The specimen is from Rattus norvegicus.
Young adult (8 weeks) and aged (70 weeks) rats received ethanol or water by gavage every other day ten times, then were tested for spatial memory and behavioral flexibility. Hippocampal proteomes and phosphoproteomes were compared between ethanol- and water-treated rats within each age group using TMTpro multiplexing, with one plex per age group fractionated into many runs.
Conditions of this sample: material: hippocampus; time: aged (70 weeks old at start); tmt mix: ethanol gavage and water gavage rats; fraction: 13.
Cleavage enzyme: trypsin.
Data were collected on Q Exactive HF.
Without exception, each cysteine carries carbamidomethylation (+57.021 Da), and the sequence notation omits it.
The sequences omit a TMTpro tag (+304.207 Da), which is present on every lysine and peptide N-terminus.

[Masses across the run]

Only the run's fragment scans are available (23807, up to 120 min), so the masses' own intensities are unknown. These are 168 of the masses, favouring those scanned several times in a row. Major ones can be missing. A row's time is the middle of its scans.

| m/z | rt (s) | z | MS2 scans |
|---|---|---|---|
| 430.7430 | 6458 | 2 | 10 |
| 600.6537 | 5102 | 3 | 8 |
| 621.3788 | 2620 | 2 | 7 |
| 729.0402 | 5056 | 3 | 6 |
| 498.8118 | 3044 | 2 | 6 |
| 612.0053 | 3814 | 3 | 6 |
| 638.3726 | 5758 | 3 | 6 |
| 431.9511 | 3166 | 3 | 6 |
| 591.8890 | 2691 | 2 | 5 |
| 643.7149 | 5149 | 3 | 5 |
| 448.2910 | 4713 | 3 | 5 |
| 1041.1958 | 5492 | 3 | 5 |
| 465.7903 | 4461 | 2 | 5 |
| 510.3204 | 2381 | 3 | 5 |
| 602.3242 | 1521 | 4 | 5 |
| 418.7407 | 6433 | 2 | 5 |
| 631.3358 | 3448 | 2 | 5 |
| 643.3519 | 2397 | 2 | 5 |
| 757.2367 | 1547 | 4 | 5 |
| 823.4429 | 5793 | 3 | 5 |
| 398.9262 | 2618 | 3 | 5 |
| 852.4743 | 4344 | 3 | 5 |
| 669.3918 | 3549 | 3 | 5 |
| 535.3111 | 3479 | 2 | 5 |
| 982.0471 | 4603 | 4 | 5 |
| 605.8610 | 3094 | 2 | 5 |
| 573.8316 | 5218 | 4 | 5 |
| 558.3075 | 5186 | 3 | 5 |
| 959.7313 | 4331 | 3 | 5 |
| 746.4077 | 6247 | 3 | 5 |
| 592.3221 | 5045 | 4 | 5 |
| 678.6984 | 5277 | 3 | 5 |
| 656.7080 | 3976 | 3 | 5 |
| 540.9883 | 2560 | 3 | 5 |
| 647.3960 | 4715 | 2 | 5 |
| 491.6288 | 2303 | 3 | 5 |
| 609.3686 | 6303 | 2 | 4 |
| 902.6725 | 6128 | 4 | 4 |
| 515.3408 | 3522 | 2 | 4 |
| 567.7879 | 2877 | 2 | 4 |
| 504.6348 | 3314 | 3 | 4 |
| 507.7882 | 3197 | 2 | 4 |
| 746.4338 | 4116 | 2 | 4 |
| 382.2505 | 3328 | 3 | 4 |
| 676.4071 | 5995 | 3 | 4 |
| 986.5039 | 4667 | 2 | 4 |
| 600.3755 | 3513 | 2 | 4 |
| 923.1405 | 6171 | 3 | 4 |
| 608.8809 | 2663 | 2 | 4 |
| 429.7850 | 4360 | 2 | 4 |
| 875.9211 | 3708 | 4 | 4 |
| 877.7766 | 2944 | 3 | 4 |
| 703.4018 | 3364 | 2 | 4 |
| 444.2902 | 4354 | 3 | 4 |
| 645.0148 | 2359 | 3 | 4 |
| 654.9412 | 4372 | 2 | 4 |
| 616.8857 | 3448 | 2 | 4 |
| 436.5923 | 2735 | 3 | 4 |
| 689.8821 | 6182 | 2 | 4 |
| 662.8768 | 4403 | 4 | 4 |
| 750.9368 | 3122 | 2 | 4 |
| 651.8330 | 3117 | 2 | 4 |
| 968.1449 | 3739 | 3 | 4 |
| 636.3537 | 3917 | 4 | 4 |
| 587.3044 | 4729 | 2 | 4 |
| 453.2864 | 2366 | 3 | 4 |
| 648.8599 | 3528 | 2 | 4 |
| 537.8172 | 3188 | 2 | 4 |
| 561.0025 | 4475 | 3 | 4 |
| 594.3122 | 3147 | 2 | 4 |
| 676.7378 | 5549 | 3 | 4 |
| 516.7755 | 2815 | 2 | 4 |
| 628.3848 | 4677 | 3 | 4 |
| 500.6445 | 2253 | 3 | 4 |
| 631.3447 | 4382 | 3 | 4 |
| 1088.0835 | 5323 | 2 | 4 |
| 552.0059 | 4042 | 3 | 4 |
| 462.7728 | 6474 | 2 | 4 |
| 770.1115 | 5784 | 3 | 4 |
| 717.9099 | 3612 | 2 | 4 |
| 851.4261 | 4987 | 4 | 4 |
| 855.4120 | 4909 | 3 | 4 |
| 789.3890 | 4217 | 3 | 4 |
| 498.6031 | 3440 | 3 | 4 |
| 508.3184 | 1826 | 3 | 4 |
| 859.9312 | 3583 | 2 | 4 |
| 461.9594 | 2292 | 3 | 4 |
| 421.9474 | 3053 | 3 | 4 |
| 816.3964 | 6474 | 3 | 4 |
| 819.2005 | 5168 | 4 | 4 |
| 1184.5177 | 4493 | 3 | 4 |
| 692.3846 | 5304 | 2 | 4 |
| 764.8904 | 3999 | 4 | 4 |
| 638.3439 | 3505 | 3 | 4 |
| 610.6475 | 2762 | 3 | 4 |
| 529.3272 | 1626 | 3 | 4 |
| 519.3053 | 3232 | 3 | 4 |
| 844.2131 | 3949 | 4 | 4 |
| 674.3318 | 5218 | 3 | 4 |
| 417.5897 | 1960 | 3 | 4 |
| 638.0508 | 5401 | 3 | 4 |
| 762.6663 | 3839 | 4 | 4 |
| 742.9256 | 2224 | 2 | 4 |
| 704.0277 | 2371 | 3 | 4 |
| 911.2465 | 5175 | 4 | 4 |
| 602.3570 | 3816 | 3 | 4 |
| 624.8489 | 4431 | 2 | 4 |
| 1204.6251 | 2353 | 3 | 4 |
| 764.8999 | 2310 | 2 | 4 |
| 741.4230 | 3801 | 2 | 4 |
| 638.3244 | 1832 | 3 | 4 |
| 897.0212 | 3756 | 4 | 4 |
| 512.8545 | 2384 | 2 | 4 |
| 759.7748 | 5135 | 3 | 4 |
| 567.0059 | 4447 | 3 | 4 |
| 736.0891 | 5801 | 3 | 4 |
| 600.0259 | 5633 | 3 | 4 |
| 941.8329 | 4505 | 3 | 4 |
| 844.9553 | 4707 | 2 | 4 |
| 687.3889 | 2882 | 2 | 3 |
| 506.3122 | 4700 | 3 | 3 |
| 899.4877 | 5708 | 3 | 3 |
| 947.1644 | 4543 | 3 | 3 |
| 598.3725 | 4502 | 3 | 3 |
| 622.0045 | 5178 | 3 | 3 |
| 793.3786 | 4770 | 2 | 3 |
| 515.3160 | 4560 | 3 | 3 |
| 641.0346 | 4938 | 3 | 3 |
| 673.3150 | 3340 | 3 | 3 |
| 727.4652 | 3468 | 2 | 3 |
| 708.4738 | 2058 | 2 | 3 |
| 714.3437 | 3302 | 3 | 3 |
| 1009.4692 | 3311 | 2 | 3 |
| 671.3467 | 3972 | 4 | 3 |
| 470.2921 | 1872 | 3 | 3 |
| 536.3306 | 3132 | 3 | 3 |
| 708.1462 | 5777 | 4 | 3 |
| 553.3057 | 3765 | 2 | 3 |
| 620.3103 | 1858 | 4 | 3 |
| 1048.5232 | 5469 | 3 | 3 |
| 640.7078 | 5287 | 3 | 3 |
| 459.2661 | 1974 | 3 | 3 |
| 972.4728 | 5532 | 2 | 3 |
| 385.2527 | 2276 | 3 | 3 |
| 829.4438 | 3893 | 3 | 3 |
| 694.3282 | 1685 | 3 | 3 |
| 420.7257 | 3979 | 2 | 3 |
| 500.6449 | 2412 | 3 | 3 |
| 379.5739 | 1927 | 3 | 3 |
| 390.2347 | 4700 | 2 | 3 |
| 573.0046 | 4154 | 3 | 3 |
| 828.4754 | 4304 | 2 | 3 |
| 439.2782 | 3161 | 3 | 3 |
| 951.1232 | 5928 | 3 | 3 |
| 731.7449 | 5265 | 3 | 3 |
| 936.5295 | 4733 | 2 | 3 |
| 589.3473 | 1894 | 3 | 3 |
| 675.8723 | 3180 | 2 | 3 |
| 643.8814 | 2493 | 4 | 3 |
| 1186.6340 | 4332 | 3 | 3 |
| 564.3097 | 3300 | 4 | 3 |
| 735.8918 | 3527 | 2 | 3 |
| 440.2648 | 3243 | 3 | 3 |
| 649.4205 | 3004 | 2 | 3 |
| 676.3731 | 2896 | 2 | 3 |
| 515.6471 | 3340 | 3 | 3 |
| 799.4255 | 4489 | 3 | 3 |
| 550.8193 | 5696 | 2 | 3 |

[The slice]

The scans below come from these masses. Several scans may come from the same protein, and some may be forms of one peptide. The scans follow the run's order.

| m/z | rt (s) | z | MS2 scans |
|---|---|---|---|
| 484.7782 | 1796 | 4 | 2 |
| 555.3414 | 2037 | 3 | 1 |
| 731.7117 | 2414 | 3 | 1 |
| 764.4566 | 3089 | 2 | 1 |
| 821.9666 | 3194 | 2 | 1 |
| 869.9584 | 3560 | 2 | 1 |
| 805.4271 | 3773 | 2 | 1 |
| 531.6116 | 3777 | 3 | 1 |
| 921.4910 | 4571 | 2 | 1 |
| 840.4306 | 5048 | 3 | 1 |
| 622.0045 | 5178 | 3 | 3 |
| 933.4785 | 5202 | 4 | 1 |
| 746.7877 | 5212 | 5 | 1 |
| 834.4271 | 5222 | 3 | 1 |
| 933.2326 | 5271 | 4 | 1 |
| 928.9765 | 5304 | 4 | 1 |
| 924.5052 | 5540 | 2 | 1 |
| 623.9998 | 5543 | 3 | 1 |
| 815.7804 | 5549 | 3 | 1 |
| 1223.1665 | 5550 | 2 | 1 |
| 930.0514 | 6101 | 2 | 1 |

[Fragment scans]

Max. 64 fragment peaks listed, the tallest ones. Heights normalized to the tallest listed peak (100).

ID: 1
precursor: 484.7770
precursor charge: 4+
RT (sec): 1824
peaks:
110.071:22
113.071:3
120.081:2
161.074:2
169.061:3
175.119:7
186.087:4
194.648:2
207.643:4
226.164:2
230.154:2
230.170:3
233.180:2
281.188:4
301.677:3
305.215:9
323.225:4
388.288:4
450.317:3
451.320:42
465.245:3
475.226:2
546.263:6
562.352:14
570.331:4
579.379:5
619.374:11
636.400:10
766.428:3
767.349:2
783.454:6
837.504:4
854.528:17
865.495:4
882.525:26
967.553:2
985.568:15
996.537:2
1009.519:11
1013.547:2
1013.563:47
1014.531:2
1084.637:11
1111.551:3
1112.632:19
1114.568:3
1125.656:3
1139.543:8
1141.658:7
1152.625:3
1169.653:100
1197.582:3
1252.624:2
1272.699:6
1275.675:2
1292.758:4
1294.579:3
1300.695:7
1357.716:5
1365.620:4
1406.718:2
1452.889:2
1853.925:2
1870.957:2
Fragment assignments: y1 at 451.32, y1++ at 226.16, y2 at 579.38, y3 at 636.40, b4 at 783.45, b5 at 882.53, b6 at 1013.56, b7 at 1112.63, b8 at 1169.65, b9 at 1300.70, b10 at 1357.72, y2-NH3 at 562.35, y3-NH3 at 619.37, b4-NH3 at 766.43, b5-NH3 at 865.50, b6-NH3 at 996.54, b8-NH3 at 1152.63, a5 at 854.53, a6 at 985.57, a7 at 1084.64, a8 at 1141.66, a9 at 1272.70, int(QG) at 186.09, imm(H) at 110.07, whole tag at 305.22
Proposed peptide: RHQGVMVGMGQK (confidence 99%)
Source protein: Actin, cytoplasmic 2 (Actg1, P63259) (or a close relative)

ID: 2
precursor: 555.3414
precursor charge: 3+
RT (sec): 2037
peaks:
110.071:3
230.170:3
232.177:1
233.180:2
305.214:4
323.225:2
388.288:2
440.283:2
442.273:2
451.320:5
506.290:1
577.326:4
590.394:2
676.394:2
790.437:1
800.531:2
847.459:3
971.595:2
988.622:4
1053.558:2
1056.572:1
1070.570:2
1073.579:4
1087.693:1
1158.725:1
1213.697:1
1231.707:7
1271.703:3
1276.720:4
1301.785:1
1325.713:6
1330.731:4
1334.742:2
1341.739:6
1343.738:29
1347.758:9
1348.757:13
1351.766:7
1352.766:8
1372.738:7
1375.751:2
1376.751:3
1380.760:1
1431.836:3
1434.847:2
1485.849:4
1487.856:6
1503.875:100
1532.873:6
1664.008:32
Fragment assignments: y1 at 451.32, y7 at 988.62, y8 at 1087.69, y9 at 1158.73, b3 at 506.29, b4 at 577.33, b5 at 676.39, b7 at 790.44, b8 at 847.46, b11 at 1213.70, y2-NH3 at 590.39, y4-NH3 at 800.53, y7-NH3 at 971.60, p at 1664.01, whole tag at 305.21
Proposed peptide: GGSAVGGGPLRK (confidence 90%)
Source protein: Synaptotagmin-3 (Syt3, P40748)

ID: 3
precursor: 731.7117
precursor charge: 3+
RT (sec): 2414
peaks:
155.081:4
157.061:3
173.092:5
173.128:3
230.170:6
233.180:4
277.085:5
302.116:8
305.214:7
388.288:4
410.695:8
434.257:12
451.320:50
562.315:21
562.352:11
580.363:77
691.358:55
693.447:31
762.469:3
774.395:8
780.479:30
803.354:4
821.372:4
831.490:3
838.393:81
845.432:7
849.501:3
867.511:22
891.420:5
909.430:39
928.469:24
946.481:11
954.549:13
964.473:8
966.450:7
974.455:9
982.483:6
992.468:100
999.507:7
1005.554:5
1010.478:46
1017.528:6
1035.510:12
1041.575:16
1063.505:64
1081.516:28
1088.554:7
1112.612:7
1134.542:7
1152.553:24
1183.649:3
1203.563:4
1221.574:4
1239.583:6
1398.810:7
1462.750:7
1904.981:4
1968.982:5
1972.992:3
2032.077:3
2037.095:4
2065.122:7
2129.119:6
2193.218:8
Fragment assignments: y1 at 451.32, y2 at 580.36, y3 at 693.45, y4 at 780.48, y5 at 867.51, y6 at 954.55, y7 at 1041.58, y8 at 1112.61, y9 at 1183.65, b1 at 434.26, b2 at 562.32, b3 at 691.36, b4 at 838.39, b5 at 909.43, b6 at 1010.48, b7 at 1081.52, b8 at 1152.55, b9 at 1239.58, y2-H2O at 562.35, y4-H2O at 762.47, y5-H2O at 849.50, b4-CH4SO at 774.40, b4-NH3 at 821.37, b5-CH4SO at 845.43, b5-H2O at 891.42, b6-CH4SO at 946.48, b6-H2O at 992.47, b7-H2O at 1063.51, b8-CH4SO at 1088.55, b8-H2O at 1134.54, b9-H2O at 1221.57, a6 at 982.48, int(AT-H2O) at 155.08, int(AT) at 173.09, int(EM(ox)) at 277.09, whole tag at 305.21
Proposed peptide: EQEM(ox)ATAASSSSLEK (confidence 99%)
Source protein: Actin, cytoplasmic 2 (Actg1, P63259) (or a close relative)

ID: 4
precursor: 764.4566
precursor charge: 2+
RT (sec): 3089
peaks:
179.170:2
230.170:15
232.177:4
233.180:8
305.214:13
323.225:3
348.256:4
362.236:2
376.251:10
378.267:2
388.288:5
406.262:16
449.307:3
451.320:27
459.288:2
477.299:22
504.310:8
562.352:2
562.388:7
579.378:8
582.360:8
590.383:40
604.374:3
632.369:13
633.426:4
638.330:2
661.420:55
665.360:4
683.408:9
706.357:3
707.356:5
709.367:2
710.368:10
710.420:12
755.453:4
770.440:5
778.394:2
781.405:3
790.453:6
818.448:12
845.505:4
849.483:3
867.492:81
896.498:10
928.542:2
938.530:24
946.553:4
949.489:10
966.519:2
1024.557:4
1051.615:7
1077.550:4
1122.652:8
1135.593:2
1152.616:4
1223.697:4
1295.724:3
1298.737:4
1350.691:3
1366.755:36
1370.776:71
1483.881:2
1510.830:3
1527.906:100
Fragment assignments: y1 at 451.32, y2 at 582.36, y3 at 683.41, y4 at 770.44, y5 at 867.49, y6 at 938.53, y7 at 1051.62, y8 at 1122.65, b1 at 406.26, b2 at 477.30, b3 at 590.38, b4 at 661.42, b6 at 845.51, b7 at 946.55, y5-H2O at 849.48, b2-H2O at 459.29, b7-H2O at 928.54, a1 at 378.27, a2 at 449.31, a3 at 562.39, a4 at 633.43, p-H2O++ at 755.45, p at 1527.91, whole tag at 305.21
Proposed peptide: TALAPSTMK (confidence 99%)
Source protein: Actin, cytoplasmic 2 (Actg1, P63259) (or a close relative)

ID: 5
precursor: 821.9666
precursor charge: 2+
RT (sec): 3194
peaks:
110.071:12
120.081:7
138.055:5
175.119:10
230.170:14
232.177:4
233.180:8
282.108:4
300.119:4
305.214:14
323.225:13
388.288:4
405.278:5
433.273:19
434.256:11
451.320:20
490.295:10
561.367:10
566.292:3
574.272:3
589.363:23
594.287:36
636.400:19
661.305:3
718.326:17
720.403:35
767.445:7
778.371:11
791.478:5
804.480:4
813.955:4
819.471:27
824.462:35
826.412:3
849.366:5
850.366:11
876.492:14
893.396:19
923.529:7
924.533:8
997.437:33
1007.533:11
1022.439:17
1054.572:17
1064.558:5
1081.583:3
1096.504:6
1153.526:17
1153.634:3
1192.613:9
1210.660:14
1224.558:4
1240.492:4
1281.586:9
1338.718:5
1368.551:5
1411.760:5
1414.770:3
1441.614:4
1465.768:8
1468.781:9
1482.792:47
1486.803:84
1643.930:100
Against scan 1, this peptide measures about 293.16 Da lighter. The peaks in common include scan 1's y1 and y3. Shifted by that mass: scan 1's b4 to 490.30 (b2 here), b5 to 589.36 (b3 here), b6 to 720.40 (b4 here), b7 to 819.47 (b5 here), b8 to 876.49 (b6 here).
Fragment assignments: y1 at 451.32, y3 at 636.40, y4 at 767.45, y5 at 824.46, y6 at 923.53, y7 at 1054.57, y8 at 1153.63, y9 at 1210.66, b1 at 433.27, b2 at 490.30, b3 at 589.36, b4 at 720.40, b5 at 819.47, b6 at 876.49, b7 at 1007.53, b8 at 1064.56, b9 at 1192.61, a1 at 405.28, a3 at 561.37, a5 at 791.48, whole tag at 305.21
Proposed peptide: QGVMVGMGQK (confidence 99%)
Source protein: Actin, cytoplasmic 2 (Actg1, P63259) (or a close relative)

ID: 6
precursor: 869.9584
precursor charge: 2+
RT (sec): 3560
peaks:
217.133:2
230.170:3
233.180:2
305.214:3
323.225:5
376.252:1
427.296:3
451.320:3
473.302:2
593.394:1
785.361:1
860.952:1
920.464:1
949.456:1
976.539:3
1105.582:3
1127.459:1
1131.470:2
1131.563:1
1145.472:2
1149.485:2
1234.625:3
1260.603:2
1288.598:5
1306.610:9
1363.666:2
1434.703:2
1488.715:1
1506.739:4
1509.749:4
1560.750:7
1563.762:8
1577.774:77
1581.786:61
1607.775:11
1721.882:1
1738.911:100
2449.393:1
Fragment assignments: y1 at 451.32, y5 at 976.54, y6 at 1105.58, y7 at 1234.63, y8 at 1363.67, b1 at 376.25, b8 at 1288.60, a8 at 1260.60, p-H2O++ at 860.95, p at 1738.91, whole tag at 305.21
Proposed peptide: AEEEFNIEK with a sodium ion in place of a proton (+21.982 Da) (unlocalised) (confidence 40%) or none of these (confidence 60%)
Source protein: ATPase H+ transporting V1 subunit E1 (Atp6v1e1, A0A8I6GFS9), if the peptide is right

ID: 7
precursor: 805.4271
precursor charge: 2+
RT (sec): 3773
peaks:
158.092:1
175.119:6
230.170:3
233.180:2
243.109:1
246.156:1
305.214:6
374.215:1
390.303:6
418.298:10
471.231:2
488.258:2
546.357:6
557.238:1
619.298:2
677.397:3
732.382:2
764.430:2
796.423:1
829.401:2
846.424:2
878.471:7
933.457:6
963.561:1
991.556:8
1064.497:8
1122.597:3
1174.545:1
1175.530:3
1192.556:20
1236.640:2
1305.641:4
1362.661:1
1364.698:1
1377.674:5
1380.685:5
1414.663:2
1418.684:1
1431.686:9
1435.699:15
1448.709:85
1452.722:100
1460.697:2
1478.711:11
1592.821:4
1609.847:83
Fragment assignments: y1 at 175.12, y2 at 246.16, y3 at 374.22, y4 at 488.26, y5 at 619.30, y6 at 732.38, y7 at 846.42, y8 at 933.46, y9 at 1064.50, y10 at 1192.56, b1 at 418.30, b2 at 546.36, b3 at 677.40, b4 at 764.43, b5 at 878.47, b6 at 991.56, b7 at 1122.60, b8 at 1236.64, b9 at 1364.70, y1-NH3 at 158.09, y4-NH3 at 471.23, y7-NH3 at 829.40, y10-H2O at 1174.55, y10-NH3 at 1175.53, a1 at 390.30, a6 at 963.56, p-H2O++ at 796.42, p at 1609.85, whole tag at 305.21
Proposed peptide: IQMSNLMNQAR (confidence 99%)
Source protein: ATPase H+ transporting V1 subunit E1 (Atp6v1e1, A0A8I6GFS9)

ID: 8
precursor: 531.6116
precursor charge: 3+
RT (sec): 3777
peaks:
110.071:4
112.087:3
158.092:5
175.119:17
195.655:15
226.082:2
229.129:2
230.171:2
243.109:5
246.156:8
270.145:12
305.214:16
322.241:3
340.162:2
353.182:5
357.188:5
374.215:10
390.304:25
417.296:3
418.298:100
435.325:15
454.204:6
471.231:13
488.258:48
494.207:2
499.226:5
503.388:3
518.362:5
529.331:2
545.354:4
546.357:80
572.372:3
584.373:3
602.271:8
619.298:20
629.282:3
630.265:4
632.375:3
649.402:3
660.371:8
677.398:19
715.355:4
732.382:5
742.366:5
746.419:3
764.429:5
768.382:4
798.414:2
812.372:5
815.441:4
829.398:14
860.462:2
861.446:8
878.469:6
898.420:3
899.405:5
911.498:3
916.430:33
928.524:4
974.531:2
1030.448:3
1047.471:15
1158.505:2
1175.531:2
Compared with scan 7, this peptide measures about 17.03 Da lighter. Recurring here: that scan's b3, b4, y1, y2, y3, y4, y5 and y6. Moved by the same mass: that scan's b5 to 861.45, b6 to 974.53, y7 to 829.40, y8 to 916.43, y9 to 1047.47.
Fragment assignments: y1 at 175.12, y2 at 246.16, y3 at 374.22, y4 at 488.26, y5 at 619.30, y6 at 732.38, y7 at 829.40, y8 at 916.43, y9 at 1047.47, y10 at 1175.53, b1 at 418.30, b2 at 546.36, b3 at 677.40, b4 at 764.43, b5 at 861.45, b6 at 974.53, y1-NH3 at 158.09, y2-NH3 at 229.13, y3-NH3 at 357.19, y4-NH3 at 471.23, y5-NH3 at 602.27, y6-NH3 at 715.36, y7-NH3 at 812.37, y8-H2O at 898.42, y8-NH3 at 899.41, y9-NH3 at 1030.45, y10-NH3 at 1158.51, b2-NH3 at 529.33, b3-NH3 at 660.37, b4-H2O at 746.42, a1 at 390.30, a2 at 518.36, a3 at 649.40, int(NQ) at 243.11, imm(R-NH3) at 112.09, whole tag at 305.21
Proposed peptide: IQMSN(-nh3)LMNQAR (confidence 60%) or IQMSNLMN(-nh3)QAR (confidence 5%) or none of these (confidence 35%)
These differ only in where the modification sits.
Source protein: ATPase H+ transporting V1 subunit E1 (Atp6v1e1, A0A8I6GFS9), if the peptide is right

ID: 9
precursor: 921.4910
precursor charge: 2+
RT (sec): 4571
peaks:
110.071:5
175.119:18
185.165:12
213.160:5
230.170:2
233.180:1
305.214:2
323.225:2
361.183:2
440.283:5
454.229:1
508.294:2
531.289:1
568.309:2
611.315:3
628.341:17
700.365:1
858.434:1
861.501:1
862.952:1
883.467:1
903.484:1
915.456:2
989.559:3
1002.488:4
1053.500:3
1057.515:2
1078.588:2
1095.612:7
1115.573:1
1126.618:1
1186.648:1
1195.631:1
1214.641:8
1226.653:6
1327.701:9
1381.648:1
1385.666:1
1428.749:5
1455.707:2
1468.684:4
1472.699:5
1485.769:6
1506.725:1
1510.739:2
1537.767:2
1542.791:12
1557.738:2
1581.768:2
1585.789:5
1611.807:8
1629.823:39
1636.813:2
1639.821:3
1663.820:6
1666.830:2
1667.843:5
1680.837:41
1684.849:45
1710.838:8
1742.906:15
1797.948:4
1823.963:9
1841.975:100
Fragment assignments: y1 at 175.12, y3 at 361.18, y5 at 531.29, y6 at 628.34, b9 at 1214.64, y6-NH3 at 611.32, a9 at 1186.65, p at 1841.98, whole tag at 305.21
Proposed peptide: LLSGGSTMYPGIADR (confidence 90%)
Source protein: a variant or close relative of Actin, cytoplasmic 2 (Actg1, P63259)

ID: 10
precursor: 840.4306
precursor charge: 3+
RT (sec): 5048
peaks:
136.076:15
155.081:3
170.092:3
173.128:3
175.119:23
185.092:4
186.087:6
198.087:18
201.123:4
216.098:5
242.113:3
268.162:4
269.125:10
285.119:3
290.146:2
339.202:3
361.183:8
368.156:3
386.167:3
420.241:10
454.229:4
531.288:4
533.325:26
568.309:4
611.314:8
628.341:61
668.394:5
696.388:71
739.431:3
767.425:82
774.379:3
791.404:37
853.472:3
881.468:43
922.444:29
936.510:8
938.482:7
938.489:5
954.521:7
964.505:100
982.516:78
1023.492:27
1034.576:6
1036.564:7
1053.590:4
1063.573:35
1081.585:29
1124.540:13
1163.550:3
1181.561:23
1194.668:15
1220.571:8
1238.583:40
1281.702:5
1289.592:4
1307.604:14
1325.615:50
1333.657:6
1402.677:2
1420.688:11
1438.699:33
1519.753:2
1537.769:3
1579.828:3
Fragment assignments: y1 at 175.12, y2 at 290.15, y3 at 361.18, y5 at 531.29, y6 at 628.34, y7 at 791.40, y8 at 922.44, y9 at 1023.49, y10 at 1124.54, y11 at 1181.56, y12 at 1238.58, y13 at 1325.62, y14 at 1438.70, y15 at 1537.77, b1 at 420.24, b2 at 533.33, b3 at 696.39, b4 at 767.43, b5 at 881.47, b6 at 982.52, b7 at 1081.59, b8 at 1194.67, b9 at 1281.70, y6-NH3 at 611.31, y7-NH3 at 774.38, y11-H2O at 1163.55, y12-H2O at 1220.57, y13-H2O at 1307.60, y14-H2O at 1420.69, y15-H2O at 1519.75, b6-H2O at 964.51, b7-H2O at 1063.57, b13-H2O at 1579.83, a3 at 668.39, a4 at 739.43, a5 at 853.47, a6 at 954.52, a7 at 1053.59, int(PG) at 155.08, int(TV-CO) at 173.13, int(AN) at 186.09, int(NT-H2O) at 198.09, int(TV) at 201.12, int(NT) at 216.10, int(PGIA) at 339.20, int(PGIAD) at 454.23, imm(Y) at 136.08
Proposed peptide: DLYANTVLSGGTTMYPGIADR (confidence 99%)
Source protein: Actin, cytoplasmic 2 (Actg1, P63259) (or a close relative)

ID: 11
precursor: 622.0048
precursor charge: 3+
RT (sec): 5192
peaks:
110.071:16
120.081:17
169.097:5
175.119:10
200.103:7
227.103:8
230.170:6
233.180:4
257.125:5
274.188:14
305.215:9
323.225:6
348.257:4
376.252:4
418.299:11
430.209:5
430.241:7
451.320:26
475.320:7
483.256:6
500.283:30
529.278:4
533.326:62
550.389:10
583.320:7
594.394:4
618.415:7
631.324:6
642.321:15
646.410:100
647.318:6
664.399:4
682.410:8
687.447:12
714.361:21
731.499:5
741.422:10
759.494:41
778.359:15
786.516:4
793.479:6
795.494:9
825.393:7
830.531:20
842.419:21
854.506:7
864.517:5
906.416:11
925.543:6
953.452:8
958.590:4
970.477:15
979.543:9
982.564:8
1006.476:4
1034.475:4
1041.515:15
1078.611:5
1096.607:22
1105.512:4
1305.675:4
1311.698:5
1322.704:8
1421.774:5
Fragment assignments: y1 at 175.12, y2 at 274.19, y4 at 500.28, y5 at 631.32, y6 at 778.36, y7 at 906.42, y8 at 1034.48, y9 at 1105.51, b1 at 418.30, b2 at 533.33, b3 at 646.41, b4 at 759.49, b5 at 830.53, b6 at 958.59, y4-NH3 at 483.26, y6-CH4SO at 714.36, y7-CH4SO at 842.42, y8-CH4SO at 970.48, y9-CH4SO at 1041.52, a3 at 618.42, a4 at 731.50, int(AQ) at 200.10, int(PE) at 227.10, int(QQ) at 257.13, whole tag at 305.22
Proposed peptide: LDLIAQQM(ox)MPEVR (confidence 55%) or LDLIAQQMM(ox)PEVR (confidence 45%)
These differ only in where the modification sits.
Source protein: ATPase H+ transporting V1 subunit E1 (Atp6v1e1, A0A8I6GFS9)
Likely interfering peptide: LYTLVLTDPDAPSR (3+, m/z 622.35): y4 at 430.24, y6 at 642.32, b3 at 682.41, b4 at 795.49

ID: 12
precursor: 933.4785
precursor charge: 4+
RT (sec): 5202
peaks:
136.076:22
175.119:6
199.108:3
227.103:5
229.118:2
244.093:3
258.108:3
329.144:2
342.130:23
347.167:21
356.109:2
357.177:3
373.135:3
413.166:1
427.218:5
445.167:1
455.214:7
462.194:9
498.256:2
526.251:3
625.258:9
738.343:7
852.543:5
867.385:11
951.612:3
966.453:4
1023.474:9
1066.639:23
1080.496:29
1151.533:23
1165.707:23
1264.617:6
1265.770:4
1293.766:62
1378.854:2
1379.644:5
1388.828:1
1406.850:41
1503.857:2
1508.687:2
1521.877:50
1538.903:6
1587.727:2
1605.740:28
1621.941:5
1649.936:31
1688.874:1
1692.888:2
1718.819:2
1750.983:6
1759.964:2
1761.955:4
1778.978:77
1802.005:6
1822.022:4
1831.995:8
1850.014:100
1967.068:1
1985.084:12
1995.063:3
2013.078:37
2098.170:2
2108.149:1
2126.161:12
Fragment assignments: y1 at 175.12, y3 at 347.17, y4 at 462.19, y5 at 625.26, y6 at 738.34, y7 at 867.39, y8 at 966.45, y9 at 1023.47, y10 at 1080.50, y11 at 1151.53, y12 at 1264.62, y13 at 1379.64, y14 at 1508.69, y15 at 1605.74, y16 at 1718.82, b2 at 852.54, b3 at 951.61, b4 at 1066.64, b5 at 1165.71, b6 at 1293.77, b7 at 1406.85, b8 at 1521.88, b9 at 1649.94, b10 at 1778.98, b11 at 1850.01, b12 at 2013.08, b13 at 2126.16, y4-NH3 at 445.17, y15-H2O at 1587.73, b7-H2O at 1388.83, b8-H2O at 1503.86, b10-NH3 at 1761.96, b11-H2O at 1832.00, b12-H2O at 1995.06, b13-H2O at 2108.15, a6 at 1265.77, a7 at 1378.85, a9 at 1621.94, a10 at 1750.98, a11 at 1822.02, a12 at 1985.08, a13 at 2098.17, int(PE-CO) at 199.11, int(PE) at 227.10, int(ID) at 229.12, int(DQ) at 244.09, int(QE) at 258.11, int(QEA) at 329.14, int(PED) at 342.13, int(QID) at 357.18, int(DQE) at 373.14, int(LPED) at 455.21, int(PEDIA) at 526.25, imm(Y) at 136.08
Proposed peptide: KDVDVQIDQEAYLPEDIAGGVEIYN(deam)GDR (confidence 99%)
Source protein: ATPase H+ transporting V1 subunit E1 (Atp6v1e1, A0A8I6GFS9)

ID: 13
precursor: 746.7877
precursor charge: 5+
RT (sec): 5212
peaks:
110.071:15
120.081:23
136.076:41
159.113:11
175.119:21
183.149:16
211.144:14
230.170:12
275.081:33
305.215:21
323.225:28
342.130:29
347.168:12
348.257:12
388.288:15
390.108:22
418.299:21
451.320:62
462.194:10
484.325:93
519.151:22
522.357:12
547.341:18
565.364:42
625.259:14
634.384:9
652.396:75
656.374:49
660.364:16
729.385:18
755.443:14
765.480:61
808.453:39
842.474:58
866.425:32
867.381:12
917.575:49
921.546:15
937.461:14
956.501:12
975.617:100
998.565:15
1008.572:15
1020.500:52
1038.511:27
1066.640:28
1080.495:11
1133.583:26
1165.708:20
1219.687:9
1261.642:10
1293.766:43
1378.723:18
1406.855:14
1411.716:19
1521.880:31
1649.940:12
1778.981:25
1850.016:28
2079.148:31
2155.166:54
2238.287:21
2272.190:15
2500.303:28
Compared with scan 12, the neutral mass is about 0.98 Da lighter. Recurring here: scan 12's b6, b7, b8, b9, b10, b11, y1 and y3.
Fragment assignments: y1 at 175.12, y3 at 347.17, b4 at 1066.64, b5 at 1165.71, b6 at 1293.77, b7 at 1406.86, b8 at 1521.88, b9 at 1649.94, b10 at 1778.98, b11 at 1850.02, imm(Y) at 136.08, whole tag at 305.22
Proposed peptide: KDVDVQIDQEAYLPEDIAGGVEIYNGDR (confidence 90%)
Source protein: ATPase H+ transporting V1 subunit E1 (Atp6v1e1, A0A8I6GFS9)

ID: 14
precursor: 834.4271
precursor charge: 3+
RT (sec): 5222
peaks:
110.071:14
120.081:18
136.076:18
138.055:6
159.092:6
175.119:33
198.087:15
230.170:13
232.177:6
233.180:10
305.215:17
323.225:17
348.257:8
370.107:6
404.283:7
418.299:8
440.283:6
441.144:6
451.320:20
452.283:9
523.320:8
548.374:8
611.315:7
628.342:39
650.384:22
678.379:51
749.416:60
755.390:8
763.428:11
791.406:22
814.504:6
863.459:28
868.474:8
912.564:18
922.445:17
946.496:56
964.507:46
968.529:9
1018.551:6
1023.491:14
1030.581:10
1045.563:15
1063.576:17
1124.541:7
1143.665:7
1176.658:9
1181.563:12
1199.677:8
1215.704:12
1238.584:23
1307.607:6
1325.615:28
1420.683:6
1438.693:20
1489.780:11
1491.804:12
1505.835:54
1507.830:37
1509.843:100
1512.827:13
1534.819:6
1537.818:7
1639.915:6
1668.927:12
Against scan 10, the neutral mass is about 18.01 Da lighter. Recurring here: scan 10's y7, y8, y9, y10, y11, y12, y13 and y14. Shifted by that mass: scan 10's b3 to 678.38, b4 to 749.42, b5 to 863.46, b6 to 964.51, b7 to 1063.58.
Fragment assignments: y1 at 175.12, y6 at 628.34, y7 at 791.41, y8 at 922.45, y9 at 1023.49, y10 at 1124.54, y11 at 1181.56, y12 at 1238.58, y13 at 1325.62, y14 at 1438.69, b3 at 678.38, b4 at 749.42, b5 at 863.46, b6 at 964.51, b7 at 1063.58, b8 at 1176.66, y6-NH3 at 611.32, y13-H2O at 1307.61, y14-H2O at 1420.68, b6-H2O at 946.50, b7-H2O at 1045.56, a3 at 650.38, imm(Y) at 136.08, whole tag at 305.22
Proposed peptide: D(-h2o)LYANTVLSGGTTMYPGIADR (confidence 85%) or none of these (confidence 15%)
Source protein: Actin, cytoplasmic 2 (Actg1, P63259) (or a close relative)

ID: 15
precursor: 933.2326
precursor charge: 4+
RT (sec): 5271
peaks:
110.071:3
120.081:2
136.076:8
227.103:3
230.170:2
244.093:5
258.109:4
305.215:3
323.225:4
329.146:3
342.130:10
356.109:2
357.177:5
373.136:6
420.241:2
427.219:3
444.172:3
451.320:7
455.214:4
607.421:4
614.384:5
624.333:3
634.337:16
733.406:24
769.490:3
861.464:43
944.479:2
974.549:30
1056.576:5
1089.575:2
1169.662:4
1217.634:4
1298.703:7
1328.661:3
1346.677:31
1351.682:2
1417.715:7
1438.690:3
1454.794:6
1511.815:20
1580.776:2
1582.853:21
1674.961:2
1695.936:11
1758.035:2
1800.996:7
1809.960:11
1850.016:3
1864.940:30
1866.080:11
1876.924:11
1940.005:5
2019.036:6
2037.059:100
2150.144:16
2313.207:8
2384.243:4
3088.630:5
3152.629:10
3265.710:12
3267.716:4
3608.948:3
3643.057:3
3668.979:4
Fragment assignments: y1 at 451.32, y2 at 607.42, y6 at 1056.58, y7 at 1169.66, y8 at 1298.70, y10 at 1454.79, y11 at 1511.82, y12 at 1582.85, y13 at 1695.94, y15 at 1940.01, y16 at 2037.06, y17 at 2150.14, y18 at 2313.21, y19 at 2384.24, b1 at 420.24, b3 at 634.34, b4 at 733.41, b5 at 861.46, b6 at 974.55, b7 at 1089.58, b8 at 1217.63, b9 at 1346.68, b10 at 1417.72, b11 at 1580.78, y16-H2O at 2019.04, b9-H2O at 1328.66, int(PE) at 227.10, int(DQ) at 244.09, int(QE) at 258.11, int(QEA) at 329.15, int(PED) at 342.13, int(QID) at 357.18, int(DQE) at 373.14, int(DQEA) at 444.17, int(LPED) at 455.21, imm(Y) at 136.08, whole tag at 305.22
Proposed peptide: DVDVQIDQEAYLPEDIAGGVEIYNGDRK (confidence 99%)
Source protein: ATPase H+ transporting V1 subunit E1 (Atp6v1e1, A0A8I6GFS9)

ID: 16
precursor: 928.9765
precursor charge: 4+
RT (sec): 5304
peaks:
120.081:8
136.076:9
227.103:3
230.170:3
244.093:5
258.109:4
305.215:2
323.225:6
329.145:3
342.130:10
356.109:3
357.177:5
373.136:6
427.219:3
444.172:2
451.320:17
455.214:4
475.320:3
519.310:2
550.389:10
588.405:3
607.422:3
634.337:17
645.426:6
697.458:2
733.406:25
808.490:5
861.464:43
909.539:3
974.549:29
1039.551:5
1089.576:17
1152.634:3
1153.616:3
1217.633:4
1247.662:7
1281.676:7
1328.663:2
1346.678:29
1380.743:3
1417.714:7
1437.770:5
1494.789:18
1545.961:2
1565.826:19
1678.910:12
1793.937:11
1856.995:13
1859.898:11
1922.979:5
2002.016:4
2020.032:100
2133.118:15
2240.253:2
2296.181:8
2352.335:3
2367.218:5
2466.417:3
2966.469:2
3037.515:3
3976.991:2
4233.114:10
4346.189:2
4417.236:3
Against scan 15, this peptide measures about 17.02 Da lighter. Shared peaks include that scan's b5, b6, b7, b8, b9, b10, y1 and y2. Shifted by that mass: that scan's y6 to 1039.55, y7 to 1152.63, y8 to 1281.68, y10 to 1437.77, y11 to 1494.79.
Fragment assignments: y1 at 451.32, y2 at 607.42, y6 at 1039.55, y7 at 1152.63, y8 at 1281.68, y9 at 1380.74, y10 at 1437.77, y11 at 1494.79, y12 at 1565.83, y13 at 1678.91, y14 at 1793.94, y15 at 1922.98, y16 at 2020.03, y17 at 2133.12, y18 at 2296.18, y19 at 2367.22, b2 at 519.31, b3 at 634.34, b4 at 733.41, b5 at 861.46, b6 at 974.55, b7 at 1089.58, b8 at 1217.63, b9 at 1346.68, b10 at 1417.71, y16-H2O at 2002.02, b9-H2O at 1328.66, int(PE) at 227.10, int(DQ) at 244.09, int(QE) at 258.11, int(QEA) at 329.15, int(PED) at 342.13, int(QID) at 357.18, int(DQE) at 373.14, int(DQEA) at 444.17, int(LPED) at 455.21, imm(Y) at 136.08, whole tag at 305.22
Proposed peptide: DVDVQIDQEAYLPEDIAGGVEIYN(-nh3)GDRK (confidence 70%) or none of these (confidence 30%)
Source protein: ATPase H+ transporting V1 subunit E1 (Atp6v1e1, A0A8I6GFS9), if the peptide is right

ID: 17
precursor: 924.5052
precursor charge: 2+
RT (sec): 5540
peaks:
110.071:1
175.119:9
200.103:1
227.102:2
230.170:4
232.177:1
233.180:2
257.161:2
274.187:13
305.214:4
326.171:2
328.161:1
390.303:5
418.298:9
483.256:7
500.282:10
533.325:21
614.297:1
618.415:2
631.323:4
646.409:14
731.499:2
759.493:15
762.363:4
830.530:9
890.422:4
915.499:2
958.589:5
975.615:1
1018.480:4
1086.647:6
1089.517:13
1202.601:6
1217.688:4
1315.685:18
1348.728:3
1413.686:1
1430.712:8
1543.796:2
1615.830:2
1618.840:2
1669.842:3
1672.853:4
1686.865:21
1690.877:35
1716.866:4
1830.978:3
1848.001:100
Fragment assignments: y1 at 175.12, y2 at 274.19, y4 at 500.28, y5 at 631.32, y6 at 762.36, y7 at 890.42, y8 at 1018.48, y9 at 1089.52, y10 at 1202.60, y11 at 1315.69, y12 at 1430.71, b1 at 418.30, b2 at 533.33, b3 at 646.41, b4 at 759.49, b5 at 830.53, b6 at 958.59, b7 at 1086.65, b8 at 1217.69, b9 at 1348.73, y2-NH3 at 257.16, y4-NH3 at 483.26, y5-NH3 at 614.30, y12-NH3 at 1413.69, a1 at 390.30, a3 at 618.42, a4 at 731.50, p-H2O++ at 915.50, p at 1848.00, int(AQ) at 200.10, int(PE) at 227.10, int(PEV) at 326.17, int(AQQ) at 328.16, whole tag at 305.21
Proposed peptide: LDLIAQQMMPEVR (confidence 99%)
Source protein: ATPase H+ transporting V1 subunit E1 (Atp6v1e1, A0A8I6GFS9)

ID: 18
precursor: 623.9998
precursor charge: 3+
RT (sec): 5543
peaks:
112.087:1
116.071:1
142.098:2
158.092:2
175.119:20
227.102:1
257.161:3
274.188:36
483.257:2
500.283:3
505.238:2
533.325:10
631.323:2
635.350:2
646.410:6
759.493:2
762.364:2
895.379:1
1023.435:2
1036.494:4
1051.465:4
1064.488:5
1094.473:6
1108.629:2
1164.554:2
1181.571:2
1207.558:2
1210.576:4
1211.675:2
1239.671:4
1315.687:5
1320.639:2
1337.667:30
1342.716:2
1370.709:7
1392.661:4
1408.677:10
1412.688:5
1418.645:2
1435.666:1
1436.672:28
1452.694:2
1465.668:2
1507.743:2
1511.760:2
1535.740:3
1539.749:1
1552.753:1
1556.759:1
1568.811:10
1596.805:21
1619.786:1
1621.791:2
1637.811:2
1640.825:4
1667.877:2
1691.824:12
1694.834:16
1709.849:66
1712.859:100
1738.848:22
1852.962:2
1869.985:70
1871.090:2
Fragment assignments: nothing assigned
Proposed peptide: unknown

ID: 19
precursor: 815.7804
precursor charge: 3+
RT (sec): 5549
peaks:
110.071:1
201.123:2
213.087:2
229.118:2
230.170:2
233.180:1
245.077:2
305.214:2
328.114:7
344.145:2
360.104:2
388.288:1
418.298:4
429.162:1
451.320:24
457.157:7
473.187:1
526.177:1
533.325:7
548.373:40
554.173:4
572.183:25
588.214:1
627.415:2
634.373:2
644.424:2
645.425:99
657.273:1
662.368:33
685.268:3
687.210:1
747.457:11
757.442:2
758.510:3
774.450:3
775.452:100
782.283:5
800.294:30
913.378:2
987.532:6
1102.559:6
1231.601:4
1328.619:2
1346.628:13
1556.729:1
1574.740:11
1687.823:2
Fragment assignments: y1 at 451.32, y2 at 548.37, y3 at 645.43, y4 at 758.51, b1 at 418.30, b2 at 533.33, b3 at 662.37, b4 at 775.45, b6 at 987.53, b7 at 1102.56, b8 at 1231.60, b9 at 1346.63, b11 at 1574.74, b12 at 1687.82, y3-H2O at 627.42, b4-H2O at 757.44, b9-H2O at 1328.62, b11-H2O at 1556.73, a3 at 634.37, a4 at 747.46, int(DL-CO) at 201.12, int(PD) at 213.09, int(DL) at 229.12, int(DE) at 245.08, int(PDD) at 328.11, int(DLD) at 344.15, int(DDE) at 360.10, int(PDDE) at 457.16, int(DEDL) at 473.19, int(PDDED) at 572.18, int(PDDEDL) at 685.27, whole tag at 305.21
Proposed peptide: LDEIPDDEDLDLIPPK (confidence 99%)
Source protein: Family with sequence similarity 219, member B (Fam219b, A0ABK0M146)

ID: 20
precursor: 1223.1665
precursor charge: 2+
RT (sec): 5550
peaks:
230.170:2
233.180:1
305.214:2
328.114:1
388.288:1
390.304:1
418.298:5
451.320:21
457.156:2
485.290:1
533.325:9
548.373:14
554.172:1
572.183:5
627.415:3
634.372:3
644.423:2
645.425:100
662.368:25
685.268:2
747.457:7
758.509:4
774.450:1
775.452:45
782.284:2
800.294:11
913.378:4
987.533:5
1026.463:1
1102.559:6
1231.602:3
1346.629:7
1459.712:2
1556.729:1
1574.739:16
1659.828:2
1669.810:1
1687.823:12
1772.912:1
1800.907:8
Same neutral mass as scan 19, in a different charge state and at about the same time. The peaks in common include scan 19's b8, b9, b11, b12, y1, y2, y3 and y4.
Fragment assignments: y1 at 451.32, y2 at 548.37, y3 at 645.43, y4 at 758.51, b1 at 418.30, b2 at 533.33, b3 at 662.37, b4 at 775.45, b6 at 987.53, b7 at 1102.56, b8 at 1231.60, b9 at 1346.63, b10 at 1459.71, b11 at 1574.74, b12 at 1687.82, b13 at 1800.91, y3-H2O at 627.42, b11-H2O at 1556.73, b12-H2O at 1669.81, a1 at 390.30, a3 at 634.37, a4 at 747.46, a12 at 1659.83, a13 at 1772.91, int(PDD) at 328.11, int(PDDE) at 457.16, int(PDDED) at 572.18, int(PDDEDL) at 685.27, whole tag at 305.21
Proposed peptide: LDEIPDDEDLDLIPPK (confidence 99%)
Source protein: Family with sequence similarity 219, member B (Fam219b, A0ABK0M146)

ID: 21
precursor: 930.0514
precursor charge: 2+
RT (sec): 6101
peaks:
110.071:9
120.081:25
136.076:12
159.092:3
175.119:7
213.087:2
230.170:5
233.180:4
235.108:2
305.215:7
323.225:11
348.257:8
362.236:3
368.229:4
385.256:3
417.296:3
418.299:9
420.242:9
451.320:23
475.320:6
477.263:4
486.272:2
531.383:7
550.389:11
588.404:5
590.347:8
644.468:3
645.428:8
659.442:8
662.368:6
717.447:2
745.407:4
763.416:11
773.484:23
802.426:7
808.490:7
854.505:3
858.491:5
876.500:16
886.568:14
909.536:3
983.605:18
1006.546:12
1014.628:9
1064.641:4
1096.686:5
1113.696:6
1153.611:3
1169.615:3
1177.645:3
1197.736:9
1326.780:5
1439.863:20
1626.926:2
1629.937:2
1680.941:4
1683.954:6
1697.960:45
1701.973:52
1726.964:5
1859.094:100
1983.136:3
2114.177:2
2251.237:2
Fragment assignments: y1 at 175.12, y3 at 385.26, y9 at 983.61, y10 at 1096.69, y11 at 1197.74, y12 at 1326.78, y13 at 1439.86, b1 at 420.24, b3 at 662.37, b4 at 763.42, b5 at 876.50, b8 at 1177.65, y3-NH3 at 368.23, b4-H2O at 745.41, b5-H2O at 858.49, p at 1859.09, int(PFGIA) at 486.27, imm(F) at 120.08, whole tag at 305.22
Proposed peptide: DLETLPFGIALPIR (confidence 99%)
Source protein: Anaphase-promoting complex subunit 1 (Anapc1, A6HQ36)

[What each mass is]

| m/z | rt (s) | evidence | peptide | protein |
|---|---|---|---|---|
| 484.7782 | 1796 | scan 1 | RHQGVMVGMGQK | Actg1 (or a close relative) |
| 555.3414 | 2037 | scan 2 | GGSAVGGGPLRK | Syt3 |
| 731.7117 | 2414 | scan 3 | EQEM(ox)ATAASSSSLEK | Actg1 (or a close relative) |
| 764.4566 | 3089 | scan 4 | TALAPSTMK | Actg1 (or a close relative) |
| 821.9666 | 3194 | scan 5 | QGVMVGMGQK | Actg1 (or a close relative) |
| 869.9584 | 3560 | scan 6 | AEEEFNIEK with a sodium ion in place of a proton (+21.982 Da); the site is not settled (only a guess) | Atp6v1e1, if the peptide is right |
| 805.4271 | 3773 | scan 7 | IQMSNLMNQAR | Atp6v1e1 |
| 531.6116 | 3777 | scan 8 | IQMSN(-nh3)LMNQAR (uncertain) | Atp6v1e1, if the peptide is right |
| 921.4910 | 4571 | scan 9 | LLSGGSTMYPGIADR | a variant or close relative of Actg1 |
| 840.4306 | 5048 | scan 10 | DLYANTVLSGGTTMYPGIADR | Actg1 (or a close relative) |
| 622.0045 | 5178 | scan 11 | LDLIAQQM(ox)MPEVR (site uncertain) | Atp6v1e1 |
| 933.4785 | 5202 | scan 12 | KDVDVQIDQEAYLPEDIAGGVEIYN(deam)GDR | Atp6v1e1 |
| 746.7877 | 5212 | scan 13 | KDVDVQIDQEAYLPEDIAGGVEIYNGDR | Atp6v1e1 |
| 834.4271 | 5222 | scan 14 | D(-h2o)LYANTVLSGGTTMYPGIADR | Actg1 (or a close relative) |
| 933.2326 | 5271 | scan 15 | DVDVQIDQEAYLPEDIAGGVEIYNGDRK | Atp6v1e1 |
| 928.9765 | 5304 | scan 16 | DVDVQIDQEAYLPEDIAGGVEIYN(-nh3)GDRK (uncertain) | Atp6v1e1, if the peptide is right |
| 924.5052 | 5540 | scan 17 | LDLIAQQMMPEVR | Atp6v1e1 |
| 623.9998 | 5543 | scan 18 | not assigned | - |
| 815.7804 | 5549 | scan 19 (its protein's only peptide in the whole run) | LDEIPDDEDLDLIPPK | Fam219b (rests on one peptide) |
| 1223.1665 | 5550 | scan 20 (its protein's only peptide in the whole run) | LDEIPDDEDLDLIPPK | Fam219b (rests on one peptide) |
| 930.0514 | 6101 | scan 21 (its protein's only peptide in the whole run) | DLETLPFGIALPIR | Anapc1 (rests on one peptide) |

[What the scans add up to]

- Scans 1, 3, 4, 5, 9, 10 and 14: 6 peptides of Actin, cytoplasmic 2 (Actg1, P63259) or of its close relatives.
- Scans 7, 11, 12, 13, 15 and 17: 4 peptides of ATPase H+ transporting V1 subunit E1 (Atp6v1e1, A0A8I6GFS9). These scans cover residues 78-88, 169-197 and 208-220 of its 234 residues. Scans 6, 8 and 16 may belong here too.